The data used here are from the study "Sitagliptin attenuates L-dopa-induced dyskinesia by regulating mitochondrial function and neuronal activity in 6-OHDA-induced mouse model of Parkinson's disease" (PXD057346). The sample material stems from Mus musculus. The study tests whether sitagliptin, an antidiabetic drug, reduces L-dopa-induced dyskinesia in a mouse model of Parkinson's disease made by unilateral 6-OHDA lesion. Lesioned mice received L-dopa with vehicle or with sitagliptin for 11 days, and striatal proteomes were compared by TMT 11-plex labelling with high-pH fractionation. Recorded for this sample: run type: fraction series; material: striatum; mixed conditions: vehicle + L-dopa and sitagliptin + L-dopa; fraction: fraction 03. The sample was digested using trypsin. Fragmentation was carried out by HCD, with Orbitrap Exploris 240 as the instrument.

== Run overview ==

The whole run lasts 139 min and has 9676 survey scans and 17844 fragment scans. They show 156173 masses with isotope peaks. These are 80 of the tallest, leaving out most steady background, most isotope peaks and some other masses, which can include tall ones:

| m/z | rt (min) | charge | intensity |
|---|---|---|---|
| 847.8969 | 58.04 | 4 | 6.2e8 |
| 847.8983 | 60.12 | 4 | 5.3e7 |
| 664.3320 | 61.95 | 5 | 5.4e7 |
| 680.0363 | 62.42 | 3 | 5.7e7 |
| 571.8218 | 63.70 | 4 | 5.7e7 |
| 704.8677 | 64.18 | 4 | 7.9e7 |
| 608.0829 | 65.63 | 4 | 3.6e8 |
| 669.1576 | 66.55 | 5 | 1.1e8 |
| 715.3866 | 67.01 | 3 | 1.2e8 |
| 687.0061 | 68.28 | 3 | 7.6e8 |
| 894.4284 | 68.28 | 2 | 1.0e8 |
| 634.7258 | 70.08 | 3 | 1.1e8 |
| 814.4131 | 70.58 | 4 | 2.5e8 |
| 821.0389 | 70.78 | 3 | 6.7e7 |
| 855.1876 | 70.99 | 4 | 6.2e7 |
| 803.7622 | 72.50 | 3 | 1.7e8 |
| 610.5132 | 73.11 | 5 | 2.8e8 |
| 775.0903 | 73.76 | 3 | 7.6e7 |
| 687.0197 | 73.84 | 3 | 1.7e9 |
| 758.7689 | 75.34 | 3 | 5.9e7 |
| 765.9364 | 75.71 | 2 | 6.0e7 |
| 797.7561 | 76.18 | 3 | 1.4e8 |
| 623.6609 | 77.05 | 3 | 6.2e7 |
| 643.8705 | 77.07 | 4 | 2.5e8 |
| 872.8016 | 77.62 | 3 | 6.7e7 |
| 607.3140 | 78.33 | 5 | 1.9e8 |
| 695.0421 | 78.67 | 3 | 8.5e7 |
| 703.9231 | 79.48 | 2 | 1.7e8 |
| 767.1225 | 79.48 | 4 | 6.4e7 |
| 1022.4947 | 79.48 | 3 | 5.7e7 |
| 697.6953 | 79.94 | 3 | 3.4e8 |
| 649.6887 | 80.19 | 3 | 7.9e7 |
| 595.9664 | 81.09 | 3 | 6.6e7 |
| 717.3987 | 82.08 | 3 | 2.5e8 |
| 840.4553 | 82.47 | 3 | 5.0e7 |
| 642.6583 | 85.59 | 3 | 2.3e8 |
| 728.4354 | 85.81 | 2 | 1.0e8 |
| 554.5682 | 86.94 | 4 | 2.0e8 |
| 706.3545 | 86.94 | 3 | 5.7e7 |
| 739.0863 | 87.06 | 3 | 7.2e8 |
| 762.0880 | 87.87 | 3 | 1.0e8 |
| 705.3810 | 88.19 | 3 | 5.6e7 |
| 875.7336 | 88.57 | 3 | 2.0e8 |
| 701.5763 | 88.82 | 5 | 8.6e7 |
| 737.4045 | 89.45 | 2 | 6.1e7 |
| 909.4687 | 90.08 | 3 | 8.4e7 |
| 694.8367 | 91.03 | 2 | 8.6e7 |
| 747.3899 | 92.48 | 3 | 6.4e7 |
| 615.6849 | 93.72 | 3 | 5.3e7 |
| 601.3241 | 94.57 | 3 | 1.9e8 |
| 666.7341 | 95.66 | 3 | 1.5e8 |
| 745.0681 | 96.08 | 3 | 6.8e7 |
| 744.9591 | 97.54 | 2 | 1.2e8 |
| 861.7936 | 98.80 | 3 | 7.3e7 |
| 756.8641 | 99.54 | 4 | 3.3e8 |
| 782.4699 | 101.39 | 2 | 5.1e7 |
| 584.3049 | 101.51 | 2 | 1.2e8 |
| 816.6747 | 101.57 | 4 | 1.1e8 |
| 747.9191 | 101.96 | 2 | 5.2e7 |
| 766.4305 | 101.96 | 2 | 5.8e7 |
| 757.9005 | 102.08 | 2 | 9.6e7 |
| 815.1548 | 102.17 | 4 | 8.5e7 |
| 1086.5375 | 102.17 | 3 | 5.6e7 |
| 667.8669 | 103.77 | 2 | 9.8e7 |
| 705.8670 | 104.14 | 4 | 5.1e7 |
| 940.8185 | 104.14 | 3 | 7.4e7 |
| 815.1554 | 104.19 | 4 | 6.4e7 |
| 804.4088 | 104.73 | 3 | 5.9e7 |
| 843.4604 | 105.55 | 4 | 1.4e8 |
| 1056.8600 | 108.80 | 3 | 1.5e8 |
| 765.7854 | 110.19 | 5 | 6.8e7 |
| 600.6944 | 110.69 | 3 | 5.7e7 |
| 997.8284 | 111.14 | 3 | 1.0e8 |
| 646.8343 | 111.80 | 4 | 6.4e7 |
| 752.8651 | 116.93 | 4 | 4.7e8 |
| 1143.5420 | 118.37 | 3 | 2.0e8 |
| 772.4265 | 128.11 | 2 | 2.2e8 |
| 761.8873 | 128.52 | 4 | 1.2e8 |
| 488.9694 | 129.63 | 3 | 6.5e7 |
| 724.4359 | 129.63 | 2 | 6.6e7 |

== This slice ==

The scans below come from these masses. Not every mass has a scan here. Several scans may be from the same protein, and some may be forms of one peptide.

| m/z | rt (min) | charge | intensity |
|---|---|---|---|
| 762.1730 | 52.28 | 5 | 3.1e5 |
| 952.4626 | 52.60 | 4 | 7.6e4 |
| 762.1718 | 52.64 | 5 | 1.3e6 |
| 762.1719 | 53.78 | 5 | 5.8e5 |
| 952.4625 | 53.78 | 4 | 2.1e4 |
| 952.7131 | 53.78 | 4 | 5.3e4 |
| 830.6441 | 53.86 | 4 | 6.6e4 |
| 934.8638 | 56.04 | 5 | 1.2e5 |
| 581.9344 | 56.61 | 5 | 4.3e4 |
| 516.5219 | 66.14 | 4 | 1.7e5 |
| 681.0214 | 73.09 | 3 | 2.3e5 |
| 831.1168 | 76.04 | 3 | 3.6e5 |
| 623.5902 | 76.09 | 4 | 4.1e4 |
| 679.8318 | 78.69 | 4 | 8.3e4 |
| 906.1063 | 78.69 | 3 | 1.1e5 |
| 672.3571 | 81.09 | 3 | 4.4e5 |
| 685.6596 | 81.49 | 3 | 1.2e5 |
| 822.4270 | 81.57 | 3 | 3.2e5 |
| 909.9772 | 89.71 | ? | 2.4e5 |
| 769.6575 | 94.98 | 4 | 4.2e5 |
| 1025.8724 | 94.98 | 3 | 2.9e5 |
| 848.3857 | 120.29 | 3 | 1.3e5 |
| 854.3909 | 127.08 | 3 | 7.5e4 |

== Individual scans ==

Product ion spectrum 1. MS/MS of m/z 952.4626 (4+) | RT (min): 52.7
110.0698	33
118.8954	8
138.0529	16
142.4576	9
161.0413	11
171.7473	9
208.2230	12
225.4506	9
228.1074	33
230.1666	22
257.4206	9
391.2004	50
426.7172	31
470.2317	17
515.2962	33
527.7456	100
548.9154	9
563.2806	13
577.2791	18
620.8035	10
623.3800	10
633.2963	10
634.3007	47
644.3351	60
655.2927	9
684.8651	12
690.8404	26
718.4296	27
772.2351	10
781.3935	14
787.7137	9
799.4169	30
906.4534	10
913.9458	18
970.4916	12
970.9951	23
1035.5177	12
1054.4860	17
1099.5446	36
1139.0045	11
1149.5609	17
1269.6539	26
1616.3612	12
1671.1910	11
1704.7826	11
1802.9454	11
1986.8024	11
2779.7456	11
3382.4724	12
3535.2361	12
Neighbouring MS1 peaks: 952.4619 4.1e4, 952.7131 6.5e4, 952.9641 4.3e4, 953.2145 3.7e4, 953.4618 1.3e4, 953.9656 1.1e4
Assignment: (+229.16)-AVDEHASDVNLETGAELNDQTVGIHEN(+0.98)GREK(+229.16) [95%]
Peak annotations: 110.0698 = immonium H | 230.1666 = cleaved tag | 391.2004 = b5 2+ | 426.7172 = b6 2+ | 470.2317 = b7 2+ | 515.2962 = b3 | 527.7456 = b8 2+ | 577.2791 = b9 2+ | 634.3007 = b10 2+ | 644.3351 = b4 | 684.8651 = y10 2+ | 690.8404 = b11 2+ | 718.4296 = y4 | 781.3935 = b5 | 799.4169 = y12 2+ | 913.9458 = y14 2+ | 970.4916 = y15 2+ | 970.9951 = y15 2+ isotope | 1054.4860 = b8 | 1099.5446 = y7 | 1149.5609 = y19 2+ | 1269.6539 = y9

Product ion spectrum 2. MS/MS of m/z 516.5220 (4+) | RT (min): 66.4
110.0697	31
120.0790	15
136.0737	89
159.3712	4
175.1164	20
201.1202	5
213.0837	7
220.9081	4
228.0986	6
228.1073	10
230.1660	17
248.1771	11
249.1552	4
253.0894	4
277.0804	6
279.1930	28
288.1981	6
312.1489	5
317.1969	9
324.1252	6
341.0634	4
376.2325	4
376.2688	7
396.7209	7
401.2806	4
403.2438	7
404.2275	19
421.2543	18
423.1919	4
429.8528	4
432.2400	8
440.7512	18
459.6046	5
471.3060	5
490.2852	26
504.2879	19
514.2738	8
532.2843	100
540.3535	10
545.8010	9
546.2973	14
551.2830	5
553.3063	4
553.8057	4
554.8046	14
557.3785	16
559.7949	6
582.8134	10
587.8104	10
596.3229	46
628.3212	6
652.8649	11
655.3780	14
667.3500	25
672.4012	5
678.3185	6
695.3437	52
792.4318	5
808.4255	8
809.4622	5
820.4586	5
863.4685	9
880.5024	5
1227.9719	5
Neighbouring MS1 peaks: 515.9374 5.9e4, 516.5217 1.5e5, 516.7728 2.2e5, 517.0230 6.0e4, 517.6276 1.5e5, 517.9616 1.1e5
Assignment: (+229.16)-SSQYLM(+15.99)EVAHDLRLR [99%]
Peak annotations: 110.0697 = immonium H | 136.0737 = immonium Y | 175.1164 = y1 | 230.1660 = cleaved tag | 253.0894 = int. HD | 277.0804 = int. M(+15.99)E | 279.1930 = y4 2+ | 288.1981 = y2 | 317.1969 = b1 | 324.1252 = int. AHD | 376.2325 = a2 | 396.7209 = y6-NH3 2+ | 404.2275 = b2 | 423.1919 = int. VAHD | 432.2400 = y7-NH3 2+ | 440.7512 = y7 2+ | 490.2852 = y8 2+ | 504.2879 = a3 | 514.2738 = b3-H2O | 532.2843 = b3 | 540.3535 = y4-NH3 | 545.8010 = y9-H2O 2+ | 546.2973 = y9-NH3 2+ | 554.8046 = y9 2+ | 557.3785 = y4 | 596.3229 = y10-CH4SO 2+ | 628.3212 = y10 2+ | 655.3780 = y5-NH3 | 667.3500 = a4 | 672.4012 = y5 | 678.3185 = b4-NH3 | 695.3437 = b4 | 792.4318 = y6-NH3 | 808.4255 = b5 | 809.4622 = y6 | 863.4685 = y7-NH3 | 880.5024 = y7

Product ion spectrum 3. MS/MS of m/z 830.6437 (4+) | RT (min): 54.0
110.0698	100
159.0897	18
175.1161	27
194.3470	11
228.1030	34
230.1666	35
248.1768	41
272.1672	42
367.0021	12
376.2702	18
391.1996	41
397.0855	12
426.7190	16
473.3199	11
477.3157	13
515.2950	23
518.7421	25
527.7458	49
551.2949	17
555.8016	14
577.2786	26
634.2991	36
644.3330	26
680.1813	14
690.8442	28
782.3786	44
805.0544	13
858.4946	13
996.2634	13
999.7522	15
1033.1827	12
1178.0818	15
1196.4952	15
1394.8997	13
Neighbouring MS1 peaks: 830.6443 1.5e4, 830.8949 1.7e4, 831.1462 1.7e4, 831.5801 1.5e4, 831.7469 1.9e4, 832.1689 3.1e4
Compared with scan 1, the neutral mass is about 487.28 Da lighter. Recurring here: scan 1's b3, b4, b5 2+, b6 2+, b8 2+, b9 2+, b10 2+ and b11 2+. Shifted by that mass: scan 1's y9 to 782.3786 (y7 here).
Assignment: (+229.16)-AVDEHASDVNLETGAELNDQTVGIHENGR [90%]
Peak annotations: 110.0698 = immonium H | 175.1161 = y1 | 230.1666 = cleaved tag | 391.1996 = b5 2+ | 426.7190 = b6 2+ | 515.2950 = b3 | 518.7421 = b8-H2O 2+ | 527.7458 = b8 2+ | 577.2786 = b9 2+ | 634.2991 = b10 2+ | 644.3330 = b4 | 690.8442 = b11 2+ | 782.3786 = y7

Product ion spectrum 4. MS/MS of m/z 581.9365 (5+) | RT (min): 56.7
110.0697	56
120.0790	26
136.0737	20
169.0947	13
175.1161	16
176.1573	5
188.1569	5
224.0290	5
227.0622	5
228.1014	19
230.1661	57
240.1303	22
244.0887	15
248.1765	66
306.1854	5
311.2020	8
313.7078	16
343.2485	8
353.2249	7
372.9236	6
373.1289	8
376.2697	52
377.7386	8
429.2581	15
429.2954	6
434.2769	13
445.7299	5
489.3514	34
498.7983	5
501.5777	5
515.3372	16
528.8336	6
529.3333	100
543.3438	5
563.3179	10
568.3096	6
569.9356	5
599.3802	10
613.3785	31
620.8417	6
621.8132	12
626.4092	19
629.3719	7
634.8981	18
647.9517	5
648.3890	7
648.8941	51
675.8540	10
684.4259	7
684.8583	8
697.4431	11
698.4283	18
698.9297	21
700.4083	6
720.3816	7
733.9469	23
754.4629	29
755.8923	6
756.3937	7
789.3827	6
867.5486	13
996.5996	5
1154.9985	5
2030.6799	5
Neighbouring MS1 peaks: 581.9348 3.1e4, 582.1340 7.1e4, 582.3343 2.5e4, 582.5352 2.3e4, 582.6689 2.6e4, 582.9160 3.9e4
Assignment: (+229.16)-LASQAK(+229.16)PAAVAAENEEIGAHIK(+229.16) [90%]
Peak annotations: 110.0697 = immonium H | 169.0947 = int. PA | 230.1661 = cleaved tag | 240.1303 = int. PAA | 244.0887 = int. EN | 313.7078 = y3 2+ | 343.2485 = b1 | 373.1289 = int. ENE | 376.2697 = y1 | 377.7386 = y5 2+ | 429.2954 = int. AK(+229.16) | 434.2769 = y6 2+ | 489.3514 = y2 | 498.7983 = y7 2+ | 529.3333 = b6 2+ | 563.3179 = y8 2+ | 613.3785 = b8 2+ | 626.4092 = y3 | 629.3719 = b4 | 648.8941 = b9 2+ | 675.8540 = y10-H2O 2+ | 684.8583 = y10 2+ | 697.4431 = y4 | 698.4283 = b10 2+ | 698.9297 = b10 2+ isotope | 700.4083 = b5 | 720.3816 = y11 2+ | 733.9469 = b11 2+ | 754.4629 = y5 | 755.8923 = y12 2+ | 756.3937 = y12 2+ isotope | 867.5486 = y6

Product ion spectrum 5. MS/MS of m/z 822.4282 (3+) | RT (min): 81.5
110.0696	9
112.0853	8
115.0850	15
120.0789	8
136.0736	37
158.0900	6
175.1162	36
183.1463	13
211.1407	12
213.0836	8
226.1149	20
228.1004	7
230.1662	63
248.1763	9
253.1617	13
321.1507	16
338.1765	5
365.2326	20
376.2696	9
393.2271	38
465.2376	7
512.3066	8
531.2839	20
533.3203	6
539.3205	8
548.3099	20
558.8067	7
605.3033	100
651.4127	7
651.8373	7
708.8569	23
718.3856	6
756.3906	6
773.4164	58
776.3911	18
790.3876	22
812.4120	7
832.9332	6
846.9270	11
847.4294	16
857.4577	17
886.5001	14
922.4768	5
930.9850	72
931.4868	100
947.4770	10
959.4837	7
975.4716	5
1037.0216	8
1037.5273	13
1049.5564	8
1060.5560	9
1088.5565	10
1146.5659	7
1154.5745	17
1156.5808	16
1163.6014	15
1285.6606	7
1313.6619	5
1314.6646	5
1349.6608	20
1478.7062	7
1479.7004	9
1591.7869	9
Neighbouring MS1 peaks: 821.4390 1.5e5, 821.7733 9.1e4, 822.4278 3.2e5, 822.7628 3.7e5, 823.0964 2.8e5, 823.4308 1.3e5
Assignment: (+229.16)-YPDIRIEGENYLPQPIYR [99%]
Peak annotations: 112.0853 = immonium R-NH3 | 136.0736 = immonium Y | 158.0900 = y1-NH3 | 175.1162 = y1 | 183.1463 = int. LP-CO | 211.1407 = int. LP | 213.0836 = int. PD | 226.1149 = int. PQ | 230.1662 = cleaved tag | 321.1507 = y2-NH3 | 338.1765 = y2 | 365.2326 = a1 | 393.2271 = b1 | 512.3066 = int. IRIE | 531.2839 = y4-NH3 | 548.3099 = y4 | 558.8067 = b7 2+ | 605.3033 = b3 | 651.8373 = b9 2+ | 708.8569 = b10 2+ | 718.3856 = b4 | 756.3906 = y6-NH3 | 773.4164 = y6 | 790.3876 = b11 2+ | 846.9270 = b12 2+ | 847.4294 = b12 2+ isotope | 857.4577 = b5-NH3 | 886.5001 = y7 | 922.4768 = y15-NH3 2+ | 930.9850 = y15 2+ | 931.4868 = y15 2+ isotope | 959.4837 = b14 2+ | 1037.0216 = y17 2+ | 1037.5273 = y17 2+ isotope | 1049.5564 = y8 | 1146.5659 = y9-NH3 | 1163.6014 = y9 | 1349.6608 = y11 | 1478.7062 = y12 | 1479.7004 = y12 isotope | 1591.7869 = y13

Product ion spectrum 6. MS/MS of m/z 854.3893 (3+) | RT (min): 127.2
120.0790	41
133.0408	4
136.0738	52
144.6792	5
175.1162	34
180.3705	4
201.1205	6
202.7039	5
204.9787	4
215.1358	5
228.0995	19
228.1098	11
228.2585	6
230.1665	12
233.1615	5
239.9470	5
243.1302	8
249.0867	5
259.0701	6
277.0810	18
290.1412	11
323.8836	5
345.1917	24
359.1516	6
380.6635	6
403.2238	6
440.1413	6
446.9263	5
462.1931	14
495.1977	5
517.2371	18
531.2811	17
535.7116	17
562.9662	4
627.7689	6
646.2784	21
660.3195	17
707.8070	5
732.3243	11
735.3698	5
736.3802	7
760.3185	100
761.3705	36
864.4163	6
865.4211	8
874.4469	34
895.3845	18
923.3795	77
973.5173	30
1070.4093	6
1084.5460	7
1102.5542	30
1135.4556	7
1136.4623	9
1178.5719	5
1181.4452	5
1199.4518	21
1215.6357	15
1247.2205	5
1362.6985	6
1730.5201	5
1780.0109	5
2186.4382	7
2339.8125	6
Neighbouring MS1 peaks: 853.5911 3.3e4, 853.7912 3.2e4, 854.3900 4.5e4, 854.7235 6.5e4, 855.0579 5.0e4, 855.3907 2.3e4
Assignment: (+229.16)-N(+0.98)GDENYM(+15.99)EFLEVLTEQLDR [99%]
Peak annotations: 120.0790 = immonium F | 136.0738 = immonium Y | 175.1162 = y1 | 215.1358 = int. LT | 230.1665 = cleaved tag | 243.1302 = int. LE | 249.0867 = int. M(+15.99)E-CO | 259.0701 = int. M(+15.99)E-H2O | 277.0810 = int. M(+15.99)E | 290.1412 = y2 | 345.1917 = b1 | 359.1516 = int. TEQ | 403.2238 = y3 | 440.1413 = int. YM(+15.99)E | 517.2371 = b3 | 531.2811 = y4 | 646.2784 = b4 | 660.3195 = y5 | 732.3243 = a5 | 760.3185 = b5 | 761.3705 = y6 | 874.4469 = y7 | 895.3845 = a6 | 923.3795 = b6 | 973.5173 = y8 | 1070.4093 = b7 | 1084.5460 = y9-H2O | 1102.5542 = y9 | 1135.4556 = b8-CH4SO | 1136.4623 = b8-CH4SO isotope | 1181.4452 = b8-H2O | 1199.4518 = b8 | 1215.6357 = y10 | 1362.6985 = y11

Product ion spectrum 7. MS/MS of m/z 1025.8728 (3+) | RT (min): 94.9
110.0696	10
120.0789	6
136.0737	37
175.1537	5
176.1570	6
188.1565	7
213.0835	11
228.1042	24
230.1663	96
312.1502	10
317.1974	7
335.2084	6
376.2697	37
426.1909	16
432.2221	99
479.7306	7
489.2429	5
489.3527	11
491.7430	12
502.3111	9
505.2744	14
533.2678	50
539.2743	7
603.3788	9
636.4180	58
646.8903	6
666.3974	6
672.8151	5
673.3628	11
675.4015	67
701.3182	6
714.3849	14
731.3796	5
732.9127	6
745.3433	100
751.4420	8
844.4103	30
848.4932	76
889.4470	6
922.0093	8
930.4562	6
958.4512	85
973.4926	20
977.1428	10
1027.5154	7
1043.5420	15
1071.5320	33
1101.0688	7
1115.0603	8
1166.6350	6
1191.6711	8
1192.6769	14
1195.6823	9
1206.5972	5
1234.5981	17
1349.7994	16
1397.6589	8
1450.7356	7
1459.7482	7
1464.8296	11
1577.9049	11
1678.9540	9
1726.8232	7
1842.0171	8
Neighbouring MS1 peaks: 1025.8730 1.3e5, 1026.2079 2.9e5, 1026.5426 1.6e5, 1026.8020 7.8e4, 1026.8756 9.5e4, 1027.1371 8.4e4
Assignment: (+229.16)-SDTPDVNIYYTLDGSK(+229.16)PDFLK(+229.16) [99%]
Peak annotations: 120.0789 = immonium F | 136.0737 = immonium Y | 213.0835 = int. PD | 230.1663 = cleaved tag | 312.1502 = int. PDV | 317.1974 = b1 | 376.2697 = y1 | 426.1909 = int. PDVN | 432.2221 = b2 | 489.3527 = y2 | 502.3111 = int. GSK(+229.16) | 505.2744 = a3 | 533.2678 = b3 | 539.2743 = int. PDVNI | 603.3788 = y6 2+ | 636.4180 = y3 | 646.8903 = y7 2+ | 666.3974 = y8-H2O 2+ | 675.4015 = y8 2+ | 732.9127 = y9 2+ | 745.3433 = b5 | 751.4420 = y4 | 844.4103 = b6 | 848.4932 = y5 | 930.4562 = a7 | 958.4512 = b7 | 1043.5420 = a8 | 1071.5320 = b8 | 1206.5972 = a9 | 1234.5981 = b9 | 1349.7994 = y8 | 1397.6589 = b10 | 1464.8296 = y9 | 1577.9049 = y10 | 1678.9540 = y11 | 1726.8232 = b13 | 1842.0171 = y12

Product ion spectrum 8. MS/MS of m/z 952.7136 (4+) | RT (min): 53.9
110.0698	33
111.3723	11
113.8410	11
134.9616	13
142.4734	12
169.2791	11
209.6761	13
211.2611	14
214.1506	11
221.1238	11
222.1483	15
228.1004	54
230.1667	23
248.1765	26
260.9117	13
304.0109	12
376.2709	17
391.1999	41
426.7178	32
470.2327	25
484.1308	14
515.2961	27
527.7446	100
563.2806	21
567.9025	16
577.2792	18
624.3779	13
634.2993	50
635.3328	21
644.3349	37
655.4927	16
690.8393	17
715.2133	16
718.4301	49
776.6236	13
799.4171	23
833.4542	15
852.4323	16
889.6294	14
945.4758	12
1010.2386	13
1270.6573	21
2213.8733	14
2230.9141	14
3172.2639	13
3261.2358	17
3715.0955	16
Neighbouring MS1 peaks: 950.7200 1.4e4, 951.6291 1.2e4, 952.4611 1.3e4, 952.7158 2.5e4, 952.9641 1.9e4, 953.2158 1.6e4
Assignment: (+229.16)-AVDEHASDVNLETGAELNDQTVGIHEN(+0.98)GREK(+229.16) as its M+1 isotope [85%]; or another sequence or form [15%]
Peak annotations: 110.0698 = immonium H | 230.1667 = cleaved tag | 376.2709 = y1 | 391.1999 = b5 2+ | 426.7178 = b6 2+ | 470.2327 = b7 2+ | 515.2961 = b3 | 527.7446 = b8 2+ | 577.2792 = b9 2+ | 634.2993 = b10 2+ | 635.3328 = y9 2+ | 644.3349 = b4 | 690.8393 = b11 2+ | 718.4301 = y4 | 799.4171 = y12 2+ | 833.4542 = y5 | 852.4323 = b6 | 945.4758 = y6-NH3

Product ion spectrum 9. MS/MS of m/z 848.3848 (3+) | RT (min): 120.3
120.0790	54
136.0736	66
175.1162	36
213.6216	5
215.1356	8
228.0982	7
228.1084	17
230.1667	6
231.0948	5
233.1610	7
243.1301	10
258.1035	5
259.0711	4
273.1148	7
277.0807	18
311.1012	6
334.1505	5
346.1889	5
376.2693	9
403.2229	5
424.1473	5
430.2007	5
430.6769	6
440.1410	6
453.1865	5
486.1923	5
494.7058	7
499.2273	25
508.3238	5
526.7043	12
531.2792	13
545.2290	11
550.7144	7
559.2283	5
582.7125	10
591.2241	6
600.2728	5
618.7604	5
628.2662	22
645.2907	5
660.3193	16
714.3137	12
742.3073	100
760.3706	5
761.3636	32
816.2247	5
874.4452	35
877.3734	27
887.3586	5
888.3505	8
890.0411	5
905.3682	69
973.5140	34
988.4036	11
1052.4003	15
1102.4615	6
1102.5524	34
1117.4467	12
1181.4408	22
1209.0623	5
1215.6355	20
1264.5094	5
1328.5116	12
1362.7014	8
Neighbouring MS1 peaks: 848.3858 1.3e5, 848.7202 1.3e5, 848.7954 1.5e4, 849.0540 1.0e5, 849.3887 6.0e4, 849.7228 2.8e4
Relative to scan 6, the neutral mass is about 18.01 Da lighter. Shared peaks include scan 6's y4, y5, y6, y7, y8, y9, y10 and y11. Moved by the same mass: that scan's b3 to 499.2273, b4 to 628.2662, b5 to 742.3073, b6 to 905.3682, b7 to 1052.4003.
Assignment: (+229.16)-N(-17.03)GDENYM(+15.99)EFLEVLTEQLDR [70%]; or another sequence or form [30%]
Peak annotations: 120.0790 = immonium F | 136.0736 = immonium Y | 175.1162 = y1 | 215.1356 = int. LT | 230.1667 = cleaved tag | 231.0948 = int. TE | 243.1301 = int. LE | 258.1035 = int. EQ | 259.0711 = int. M(+15.99)E-H2O | 273.1148 = y2-NH3 | 277.0807 = int. M(+15.99)E | 311.1012 = int. YM(+15.99) | 403.2229 = y3 | 424.1473 = int. M(+15.99)EF | 440.1410 = int. YM(+15.99)E | 499.2273 = b3 | 531.2792 = y4 | 600.2728 = a4 | 628.2662 = b4 | 660.3193 = y5 | 714.3137 = a5 | 742.3073 = b5 | 761.3636 = y6 | 874.4452 = y7 | 877.3734 = a6 | 887.3586 = b6-H2O | 905.3682 = b6 | 973.5140 = y8 | 988.4036 = b7-CH4SO | 1052.4003 = b7 | 1102.5524 = y9 | 1117.4467 = b8-CH4SO | 1181.4408 = b8 | 1215.6355 = y10 | 1264.5094 = b9-CH4SO | 1328.5116 = b9 | 1362.7014 = y11

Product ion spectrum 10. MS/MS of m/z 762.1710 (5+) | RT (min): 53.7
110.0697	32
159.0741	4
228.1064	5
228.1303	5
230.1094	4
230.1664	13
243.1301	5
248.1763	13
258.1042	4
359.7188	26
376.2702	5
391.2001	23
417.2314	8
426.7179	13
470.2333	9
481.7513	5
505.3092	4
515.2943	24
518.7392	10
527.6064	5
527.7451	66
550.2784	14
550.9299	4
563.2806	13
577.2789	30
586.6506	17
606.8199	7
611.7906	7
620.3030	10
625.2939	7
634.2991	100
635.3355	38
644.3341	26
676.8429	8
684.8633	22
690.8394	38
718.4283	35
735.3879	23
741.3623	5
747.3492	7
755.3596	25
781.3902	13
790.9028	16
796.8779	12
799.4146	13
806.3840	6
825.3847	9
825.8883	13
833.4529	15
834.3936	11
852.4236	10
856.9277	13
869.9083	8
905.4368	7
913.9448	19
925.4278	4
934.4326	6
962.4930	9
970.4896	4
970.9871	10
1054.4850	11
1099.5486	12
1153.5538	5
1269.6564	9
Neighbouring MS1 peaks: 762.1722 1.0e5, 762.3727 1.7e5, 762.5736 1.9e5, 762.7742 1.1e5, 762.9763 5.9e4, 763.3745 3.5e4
The same neutral mass as scan 1, in a different charge state. The peaks in common include scan 1's b11 2+, y4, y7, y9, y10 2+, y12 2+, y14 2+ and y15 2+.
Assignment: (+229.16)-AVDEHASDVNLETGAELNDQTVGIHEN(+0.98)GREK(+229.16) [99%]
Peak annotations: 110.0697 = immonium H | 159.0741 = int. AS | 228.1303 = int. NL | 230.1094 = int. QT | 230.1664 = cleaved tag | 243.1301 = int. LE | 258.1042 = int. GAE | 359.7188 = y4 2+ | 376.2702 = y1 | 391.2001 = b5 2+ | 417.2314 = y5 2+ | 426.7179 = b6 2+ | 470.2333 = b7 2+ | 481.7513 = y6 2+ | 505.3092 = y2 | 515.2943 = b3 | 518.7392 = b8-H2O 2+ | 527.7451 = b8 2+ | 550.2784 = y7 2+ | 577.2789 = b9 2+ | 606.8199 = y8 2+ | 625.2939 = b10-H2O 2+ | 634.2991 = b10 2+ | 635.3355 = y9 2+ | 644.3341 = b4 | 684.8633 = y10 2+ | 690.8394 = b11 2+ | 718.4283 = y4 | 735.3879 = y11 2+ | 755.3596 = b12 2+ | 781.3902 = b5 | 790.9028 = y12-NH3 2+ | 796.8779 = b13-H2O 2+ | 799.4146 = y12 2+ | 825.3847 = b14-H2O 2+ | 825.8883 = b14-NH3 2+ | 833.4529 = y5 | 834.3936 = b14 2+ | 852.4236 = b6 | 856.9277 = y13 2+ | 869.9083 = b15 2+ | 905.4368 = y14-NH3 2+ | 913.9448 = y14 2+ | 925.4278 = b16-H2O 2+ | 934.4326 = b16 2+ | 962.4930 = y6 | 970.4896 = y15 2+ | 1054.4850 = b8 | 1099.5486 = y7 | 1153.5538 = b9 | 1269.6564 = y9

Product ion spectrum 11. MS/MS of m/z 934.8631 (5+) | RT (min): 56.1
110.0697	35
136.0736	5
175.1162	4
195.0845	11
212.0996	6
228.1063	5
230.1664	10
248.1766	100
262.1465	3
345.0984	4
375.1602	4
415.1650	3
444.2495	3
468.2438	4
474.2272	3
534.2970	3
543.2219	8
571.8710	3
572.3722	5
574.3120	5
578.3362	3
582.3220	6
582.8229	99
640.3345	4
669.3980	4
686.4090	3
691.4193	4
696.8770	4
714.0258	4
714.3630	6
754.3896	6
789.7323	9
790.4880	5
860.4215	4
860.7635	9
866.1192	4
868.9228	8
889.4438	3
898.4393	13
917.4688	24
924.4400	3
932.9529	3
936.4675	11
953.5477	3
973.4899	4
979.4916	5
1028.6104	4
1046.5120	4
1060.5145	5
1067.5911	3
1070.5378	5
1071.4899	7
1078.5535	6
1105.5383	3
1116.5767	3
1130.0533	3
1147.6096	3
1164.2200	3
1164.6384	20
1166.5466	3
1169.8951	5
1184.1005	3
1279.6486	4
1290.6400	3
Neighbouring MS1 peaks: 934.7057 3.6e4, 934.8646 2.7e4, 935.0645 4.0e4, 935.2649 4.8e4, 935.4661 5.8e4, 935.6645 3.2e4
Assignment: unknown

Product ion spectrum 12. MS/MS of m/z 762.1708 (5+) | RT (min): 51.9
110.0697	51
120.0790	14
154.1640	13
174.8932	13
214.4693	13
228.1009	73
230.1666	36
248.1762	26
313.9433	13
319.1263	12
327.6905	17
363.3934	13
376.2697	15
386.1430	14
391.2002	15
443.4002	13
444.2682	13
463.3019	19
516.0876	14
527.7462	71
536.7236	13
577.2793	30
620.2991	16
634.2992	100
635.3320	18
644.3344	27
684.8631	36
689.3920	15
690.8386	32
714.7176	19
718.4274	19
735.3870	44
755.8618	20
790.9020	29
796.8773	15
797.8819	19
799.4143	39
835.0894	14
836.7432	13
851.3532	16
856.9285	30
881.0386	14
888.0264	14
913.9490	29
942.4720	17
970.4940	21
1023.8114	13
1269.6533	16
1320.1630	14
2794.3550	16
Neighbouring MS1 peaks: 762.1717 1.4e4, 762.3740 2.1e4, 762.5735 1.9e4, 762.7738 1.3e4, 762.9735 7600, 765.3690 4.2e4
The same precursor as scan 10, but 2 min earlier. Recurring here: that scan's y9, y9 2+, y10 2+, y11 2+, y12 2+, y13 2+, y14 2+ and y15 2+.
Assignment: (+229.16)-AVDEHASDVNLETGAELNDQTVGIHEN(+0.98)GREK(+229.16) [90%]
Peak annotations: 110.0697 = immonium H | 230.1666 = cleaved tag | 376.2697 = y1 | 391.2002 = b5 2+ | 527.7462 = b8 2+ | 577.2793 = b9 2+ | 634.2992 = b10 2+ | 635.3320 = y9 2+ | 644.3344 = b4 | 684.8631 = y10 2+ | 690.8386 = b11 2+ | 718.4274 = y4 | 735.3870 = y11 2+ | 790.9020 = y12-NH3 2+ | 796.8773 = b13-H2O 2+ | 799.4143 = y12 2+ | 856.9285 = y13 2+ | 913.9490 = y14 2+ | 970.4940 = y15 2+ | 1269.6533 = y9

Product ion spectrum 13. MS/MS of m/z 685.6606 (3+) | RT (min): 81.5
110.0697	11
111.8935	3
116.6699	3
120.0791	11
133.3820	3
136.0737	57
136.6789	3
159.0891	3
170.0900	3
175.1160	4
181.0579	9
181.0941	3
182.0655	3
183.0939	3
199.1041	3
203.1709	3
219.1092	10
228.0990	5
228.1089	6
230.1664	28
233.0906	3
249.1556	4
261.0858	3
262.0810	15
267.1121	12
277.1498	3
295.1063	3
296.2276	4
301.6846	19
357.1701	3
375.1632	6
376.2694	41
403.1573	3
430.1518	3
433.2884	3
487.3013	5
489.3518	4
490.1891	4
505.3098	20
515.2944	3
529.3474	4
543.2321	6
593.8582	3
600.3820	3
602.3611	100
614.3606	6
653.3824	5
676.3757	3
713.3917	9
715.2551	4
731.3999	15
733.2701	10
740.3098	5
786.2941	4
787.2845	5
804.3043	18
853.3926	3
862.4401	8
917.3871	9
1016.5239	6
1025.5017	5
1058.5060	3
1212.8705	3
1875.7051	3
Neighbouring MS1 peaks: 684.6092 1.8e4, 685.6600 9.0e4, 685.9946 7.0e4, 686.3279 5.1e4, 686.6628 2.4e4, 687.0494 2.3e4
Assignment: NM(+15.99)IDAGDALIYMEPEK(+229.16) [99%]
Peak annotations: 136.0737 = immonium Y | 230.1664 = cleaved tag | 233.0906 = int. ME-CO | 249.1556 = int. IY-CO | 261.0858 = int. ME | 262.0810 = b2 | 267.1121 = int. YM-CO | 277.1498 = int. IY | 295.1063 = int. YM | 301.6846 = y3 2+ | 357.1701 = int. IDAG | 375.1632 = b3 | 376.2694 = y1 | 487.3013 = y2-H2O | 490.1891 = b4 | 505.3098 = y2 | 602.3611 = y3 | 713.3917 = y4-H2O | 715.2551 = b7-H2O | 731.3999 = y4 | 733.2701 = b7 | 740.3098 = b8-CH4SO | 786.2941 = b8-H2O | 787.2845 = b8-NH3 | 804.3043 = b8 | 853.3926 = b9-CH4SO | 862.4401 = y5 | 917.3871 = b9 | 1025.5017 = y6

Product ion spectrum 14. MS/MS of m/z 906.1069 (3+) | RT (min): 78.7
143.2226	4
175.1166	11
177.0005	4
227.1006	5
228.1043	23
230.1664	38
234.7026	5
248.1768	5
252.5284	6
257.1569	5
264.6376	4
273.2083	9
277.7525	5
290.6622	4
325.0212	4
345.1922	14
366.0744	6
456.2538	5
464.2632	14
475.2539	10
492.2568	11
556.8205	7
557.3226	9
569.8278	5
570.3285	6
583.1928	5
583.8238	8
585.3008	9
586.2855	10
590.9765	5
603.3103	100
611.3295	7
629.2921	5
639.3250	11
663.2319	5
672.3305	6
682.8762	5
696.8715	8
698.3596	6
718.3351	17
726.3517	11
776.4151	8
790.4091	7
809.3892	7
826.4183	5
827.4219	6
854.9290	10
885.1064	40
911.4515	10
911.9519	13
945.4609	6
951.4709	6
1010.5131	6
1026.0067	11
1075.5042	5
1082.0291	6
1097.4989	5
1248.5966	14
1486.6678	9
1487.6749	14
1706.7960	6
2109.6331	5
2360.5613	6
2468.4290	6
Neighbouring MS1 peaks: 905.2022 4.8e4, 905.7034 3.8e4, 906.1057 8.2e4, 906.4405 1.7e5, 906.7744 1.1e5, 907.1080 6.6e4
Assignment: (+229.16)-DFFSM(+15.99)K(+229.16)PEWENLN(+0.98)QSNVR [98%]
Peak annotations: 175.1166 = y1 | 230.1664 = cleaved tag | 257.1569 = y2-NH3 | 345.1922 = b1 | 464.2632 = a2 | 475.2539 = y4 | 492.2568 = b2 | 585.3008 = y5-H2O | 586.2855 = y5-NH3 | 603.3103 = y5 | 611.3295 = a3 | 639.3250 = b3 | 698.3596 = a4 | 718.3351 = y6 | 726.3517 = b4 | 809.3892 = b5-CH4SO | 945.4609 = y8 | 1486.6678 = y12 | 1487.6749 = y12 isotope

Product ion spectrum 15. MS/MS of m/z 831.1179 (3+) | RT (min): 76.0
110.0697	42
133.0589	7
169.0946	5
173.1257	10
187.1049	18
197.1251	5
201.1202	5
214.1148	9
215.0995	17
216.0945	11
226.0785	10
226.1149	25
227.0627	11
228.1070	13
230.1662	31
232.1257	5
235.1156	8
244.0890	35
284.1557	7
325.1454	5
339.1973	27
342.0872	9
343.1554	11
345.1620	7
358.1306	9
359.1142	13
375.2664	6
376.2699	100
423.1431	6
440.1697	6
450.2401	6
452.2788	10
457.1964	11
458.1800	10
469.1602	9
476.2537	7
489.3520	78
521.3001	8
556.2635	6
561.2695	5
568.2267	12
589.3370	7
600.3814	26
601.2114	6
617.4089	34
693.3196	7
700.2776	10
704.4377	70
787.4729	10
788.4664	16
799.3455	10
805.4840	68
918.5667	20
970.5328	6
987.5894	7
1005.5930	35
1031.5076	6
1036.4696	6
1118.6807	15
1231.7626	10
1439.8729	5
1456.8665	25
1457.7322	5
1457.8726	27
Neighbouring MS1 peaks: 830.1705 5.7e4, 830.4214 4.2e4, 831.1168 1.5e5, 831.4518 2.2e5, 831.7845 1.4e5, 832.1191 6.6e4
Assignment: VDQDQNVVHPQLLSLTSQLK(+229.16) [99%]
Peak annotations: 110.0697 = immonium H | 173.1257 = int. LS-CO | 187.1049 = a2 | 201.1202 = int. LS | 214.1148 = int. NV | 215.0995 = b2 | 216.0945 = int. SQ | 226.1149 = int. PQ | 230.1662 = cleaved tag | 235.1156 = int. HP | 244.0890 = int. DQ | 325.1454 = b3-H2O | 339.1973 = int. PQL | 343.1554 = b3 | 358.1306 = int. DQN | 359.1142 = int. DQD | 376.2699 = y1 | 440.1697 = b4-H2O | 450.2401 = int. NVVH | 452.2788 = int. PQLL | 457.1964 = int. DQNV | 458.1800 = b4 | 476.2537 = int. HPQL | 489.3520 = y2 | 568.2267 = b5-H2O | 600.3814 = y3-NH3 | 617.4089 = y3 | 700.2776 = b6 | 704.4377 = y4 | 787.4729 = y5-H2O | 788.4664 = y5-NH3 | 799.3455 = b7 | 805.4840 = y5 | 918.5667 = y6 | 987.5894 = y7-H2O | 1005.5930 = y7 | 1118.6807 = y8 | 1231.7626 = y9 | 1456.8665 = y11 | 1457.8726 = y11 isotope

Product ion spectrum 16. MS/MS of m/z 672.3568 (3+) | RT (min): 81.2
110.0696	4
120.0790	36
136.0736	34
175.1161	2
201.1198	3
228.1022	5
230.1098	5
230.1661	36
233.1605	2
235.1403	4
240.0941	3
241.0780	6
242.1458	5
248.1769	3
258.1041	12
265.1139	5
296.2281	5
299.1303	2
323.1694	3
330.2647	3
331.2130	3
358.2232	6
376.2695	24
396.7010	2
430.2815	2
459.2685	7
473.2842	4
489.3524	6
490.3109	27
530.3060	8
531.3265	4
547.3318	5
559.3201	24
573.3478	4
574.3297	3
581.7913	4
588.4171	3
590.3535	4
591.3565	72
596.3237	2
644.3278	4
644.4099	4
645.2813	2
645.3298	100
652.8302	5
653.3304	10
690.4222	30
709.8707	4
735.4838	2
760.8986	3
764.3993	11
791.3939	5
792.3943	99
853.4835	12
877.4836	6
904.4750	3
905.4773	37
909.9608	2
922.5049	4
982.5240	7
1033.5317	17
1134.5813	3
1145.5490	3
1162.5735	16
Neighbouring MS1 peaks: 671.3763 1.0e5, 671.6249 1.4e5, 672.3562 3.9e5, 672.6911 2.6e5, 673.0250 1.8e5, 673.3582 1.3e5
Assignment: (+229.16)-QTADFLQEYVTNK(+229.16) [99%]
Peak annotations: 120.0790 = immonium F | 136.0736 = immonium Y | 201.1198 = int. VT | 230.1098 = int. QE-CO | 230.1661 = cleaved tag | 240.0941 = int. QE-H2O | 242.1458 = int. LQ | 258.1041 = int. QE | 358.2232 = b1 | 376.2695 = y1 | 459.2685 = b2 | 473.2842 = y2-NH3 | 490.3109 = y2 | 530.3060 = b3 | 573.3478 = y3-H2O | 574.3297 = y3-NH3 | 591.3565 = y3 | 645.3298 = b4 | 690.4222 = y4 | 764.3993 = a5 | 792.3943 = b5 | 853.4835 = y5 | 877.4836 = a6 | 905.4773 = b6 | 982.5240 = y6 | 1033.5317 = b7 | 1134.5813 = a8 | 1145.5490 = b8-NH3 | 1162.5735 = b8

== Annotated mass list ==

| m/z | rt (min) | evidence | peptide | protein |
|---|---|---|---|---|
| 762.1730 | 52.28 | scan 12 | (+229.16)-AVDEHASDVNLETGAELNDQTVGIHEN(+0.98)GREK(+229.16) | Slk |
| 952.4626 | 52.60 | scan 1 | (+229.16)-AVDEHASDVNLETGAELNDQTVGIHEN(+0.98)GREK(+229.16) | Slk |
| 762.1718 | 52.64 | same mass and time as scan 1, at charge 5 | (+229.16)-AVDEHASDVNLETGAELNDQTVGIHEN(+0.98)GREK(+229.16) | Slk |
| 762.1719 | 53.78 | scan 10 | (+229.16)-AVDEHASDVNLETGAELNDQTVGIHEN(+0.98)GREK(+229.16) | Slk |
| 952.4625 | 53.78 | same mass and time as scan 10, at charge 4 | (+229.16)-AVDEHASDVNLETGAELNDQTVGIHEN(+0.98)GREK(+229.16) | Slk |
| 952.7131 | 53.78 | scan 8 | (+229.16)-AVDEHASDVNLETGAELNDQTVGIHEN(+0.98)GREK(+229.16) as its M+1 isotope | Slk |
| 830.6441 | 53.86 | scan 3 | (+229.16)-AVDEHASDVNLETGAELNDQTVGIHENGR | Slk |
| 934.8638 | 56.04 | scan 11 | unknown | - |
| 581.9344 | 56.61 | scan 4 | (+229.16)-LASQAK(+229.16)PAAVAAENEEIGAHIK(+229.16) | Tln1 |
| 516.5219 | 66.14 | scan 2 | (+229.16)-SSQYLM(+15.99)EVAHDLRLR | Lars1 |
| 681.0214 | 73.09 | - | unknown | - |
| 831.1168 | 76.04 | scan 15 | VDQDQNVVHPQLLSLTSQLK(+229.16) | Slc12a5 |
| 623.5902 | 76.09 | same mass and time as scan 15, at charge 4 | VDQDQNVVHPQLLSLTSQLK(+229.16) | Slc12a5 |
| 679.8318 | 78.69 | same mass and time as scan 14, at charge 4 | (+229.16)-DFFSM(+15.99)K(+229.16)PEWENLN(+0.98)QSNVR | Slc12a5 |
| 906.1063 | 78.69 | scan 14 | (+229.16)-DFFSM(+15.99)K(+229.16)PEWENLN(+0.98)QSNVR | Slc12a5 |
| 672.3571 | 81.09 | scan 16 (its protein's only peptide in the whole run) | (+229.16)-QTADFLQEYVTNK(+229.16) | Akap8l (rests on one peptide) |
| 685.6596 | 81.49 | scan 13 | NM(+15.99)IDAGDALIYMEPEK(+229.16) | Lars1 |
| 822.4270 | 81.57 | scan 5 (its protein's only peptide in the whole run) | (+229.16)-YPDIRIEGENYLPQPIYR | Selenot (rests on one peptide) |
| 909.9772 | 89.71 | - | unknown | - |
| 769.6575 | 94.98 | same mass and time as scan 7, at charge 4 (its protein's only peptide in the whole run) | (+229.16)-SDTPDVNIYYTLDGSK(+229.16)PDFLK(+229.16) | Dzank1 (rests on one peptide) |
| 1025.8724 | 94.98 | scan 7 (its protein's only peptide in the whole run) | (+229.16)-SDTPDVNIYYTLDGSK(+229.16)PDFLK(+229.16) | Dzank1 (rests on one peptide) |
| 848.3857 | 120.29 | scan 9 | (+229.16)-N(-17.03)GDENYM(+15.99)EFLEVLTEQLDR (uncertain) | Slc12a5, if the peptide is right |
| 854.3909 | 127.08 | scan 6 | (+229.16)-N(+0.98)GDENYM(+15.99)EFLEVLTEQLDR | Slc12a5 |

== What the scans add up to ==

- Scans 1, 3, 8, 10 and 12: 2 peptides of STE20-like serine/threonine-protein kinase (Slk, O54988). These scans cover residues 393-423 of its 1233 residues.
- Scans 2 and 13: 2 peptides of Leucine--tRNA ligase, cytoplasmic (Lars1, Q8BMJ2). These scans cover residues 499-514 and 900-914 of its 1178 residues.
- Scans 6, 14 and 15: 3 peptides of Solute carrier family 12 member 5 (Slc12a5, Q91V14). These scans cover residues 703-722, 1053-1070 and 1104-1122 of its 1138 residues. Scan 9 may belong here too.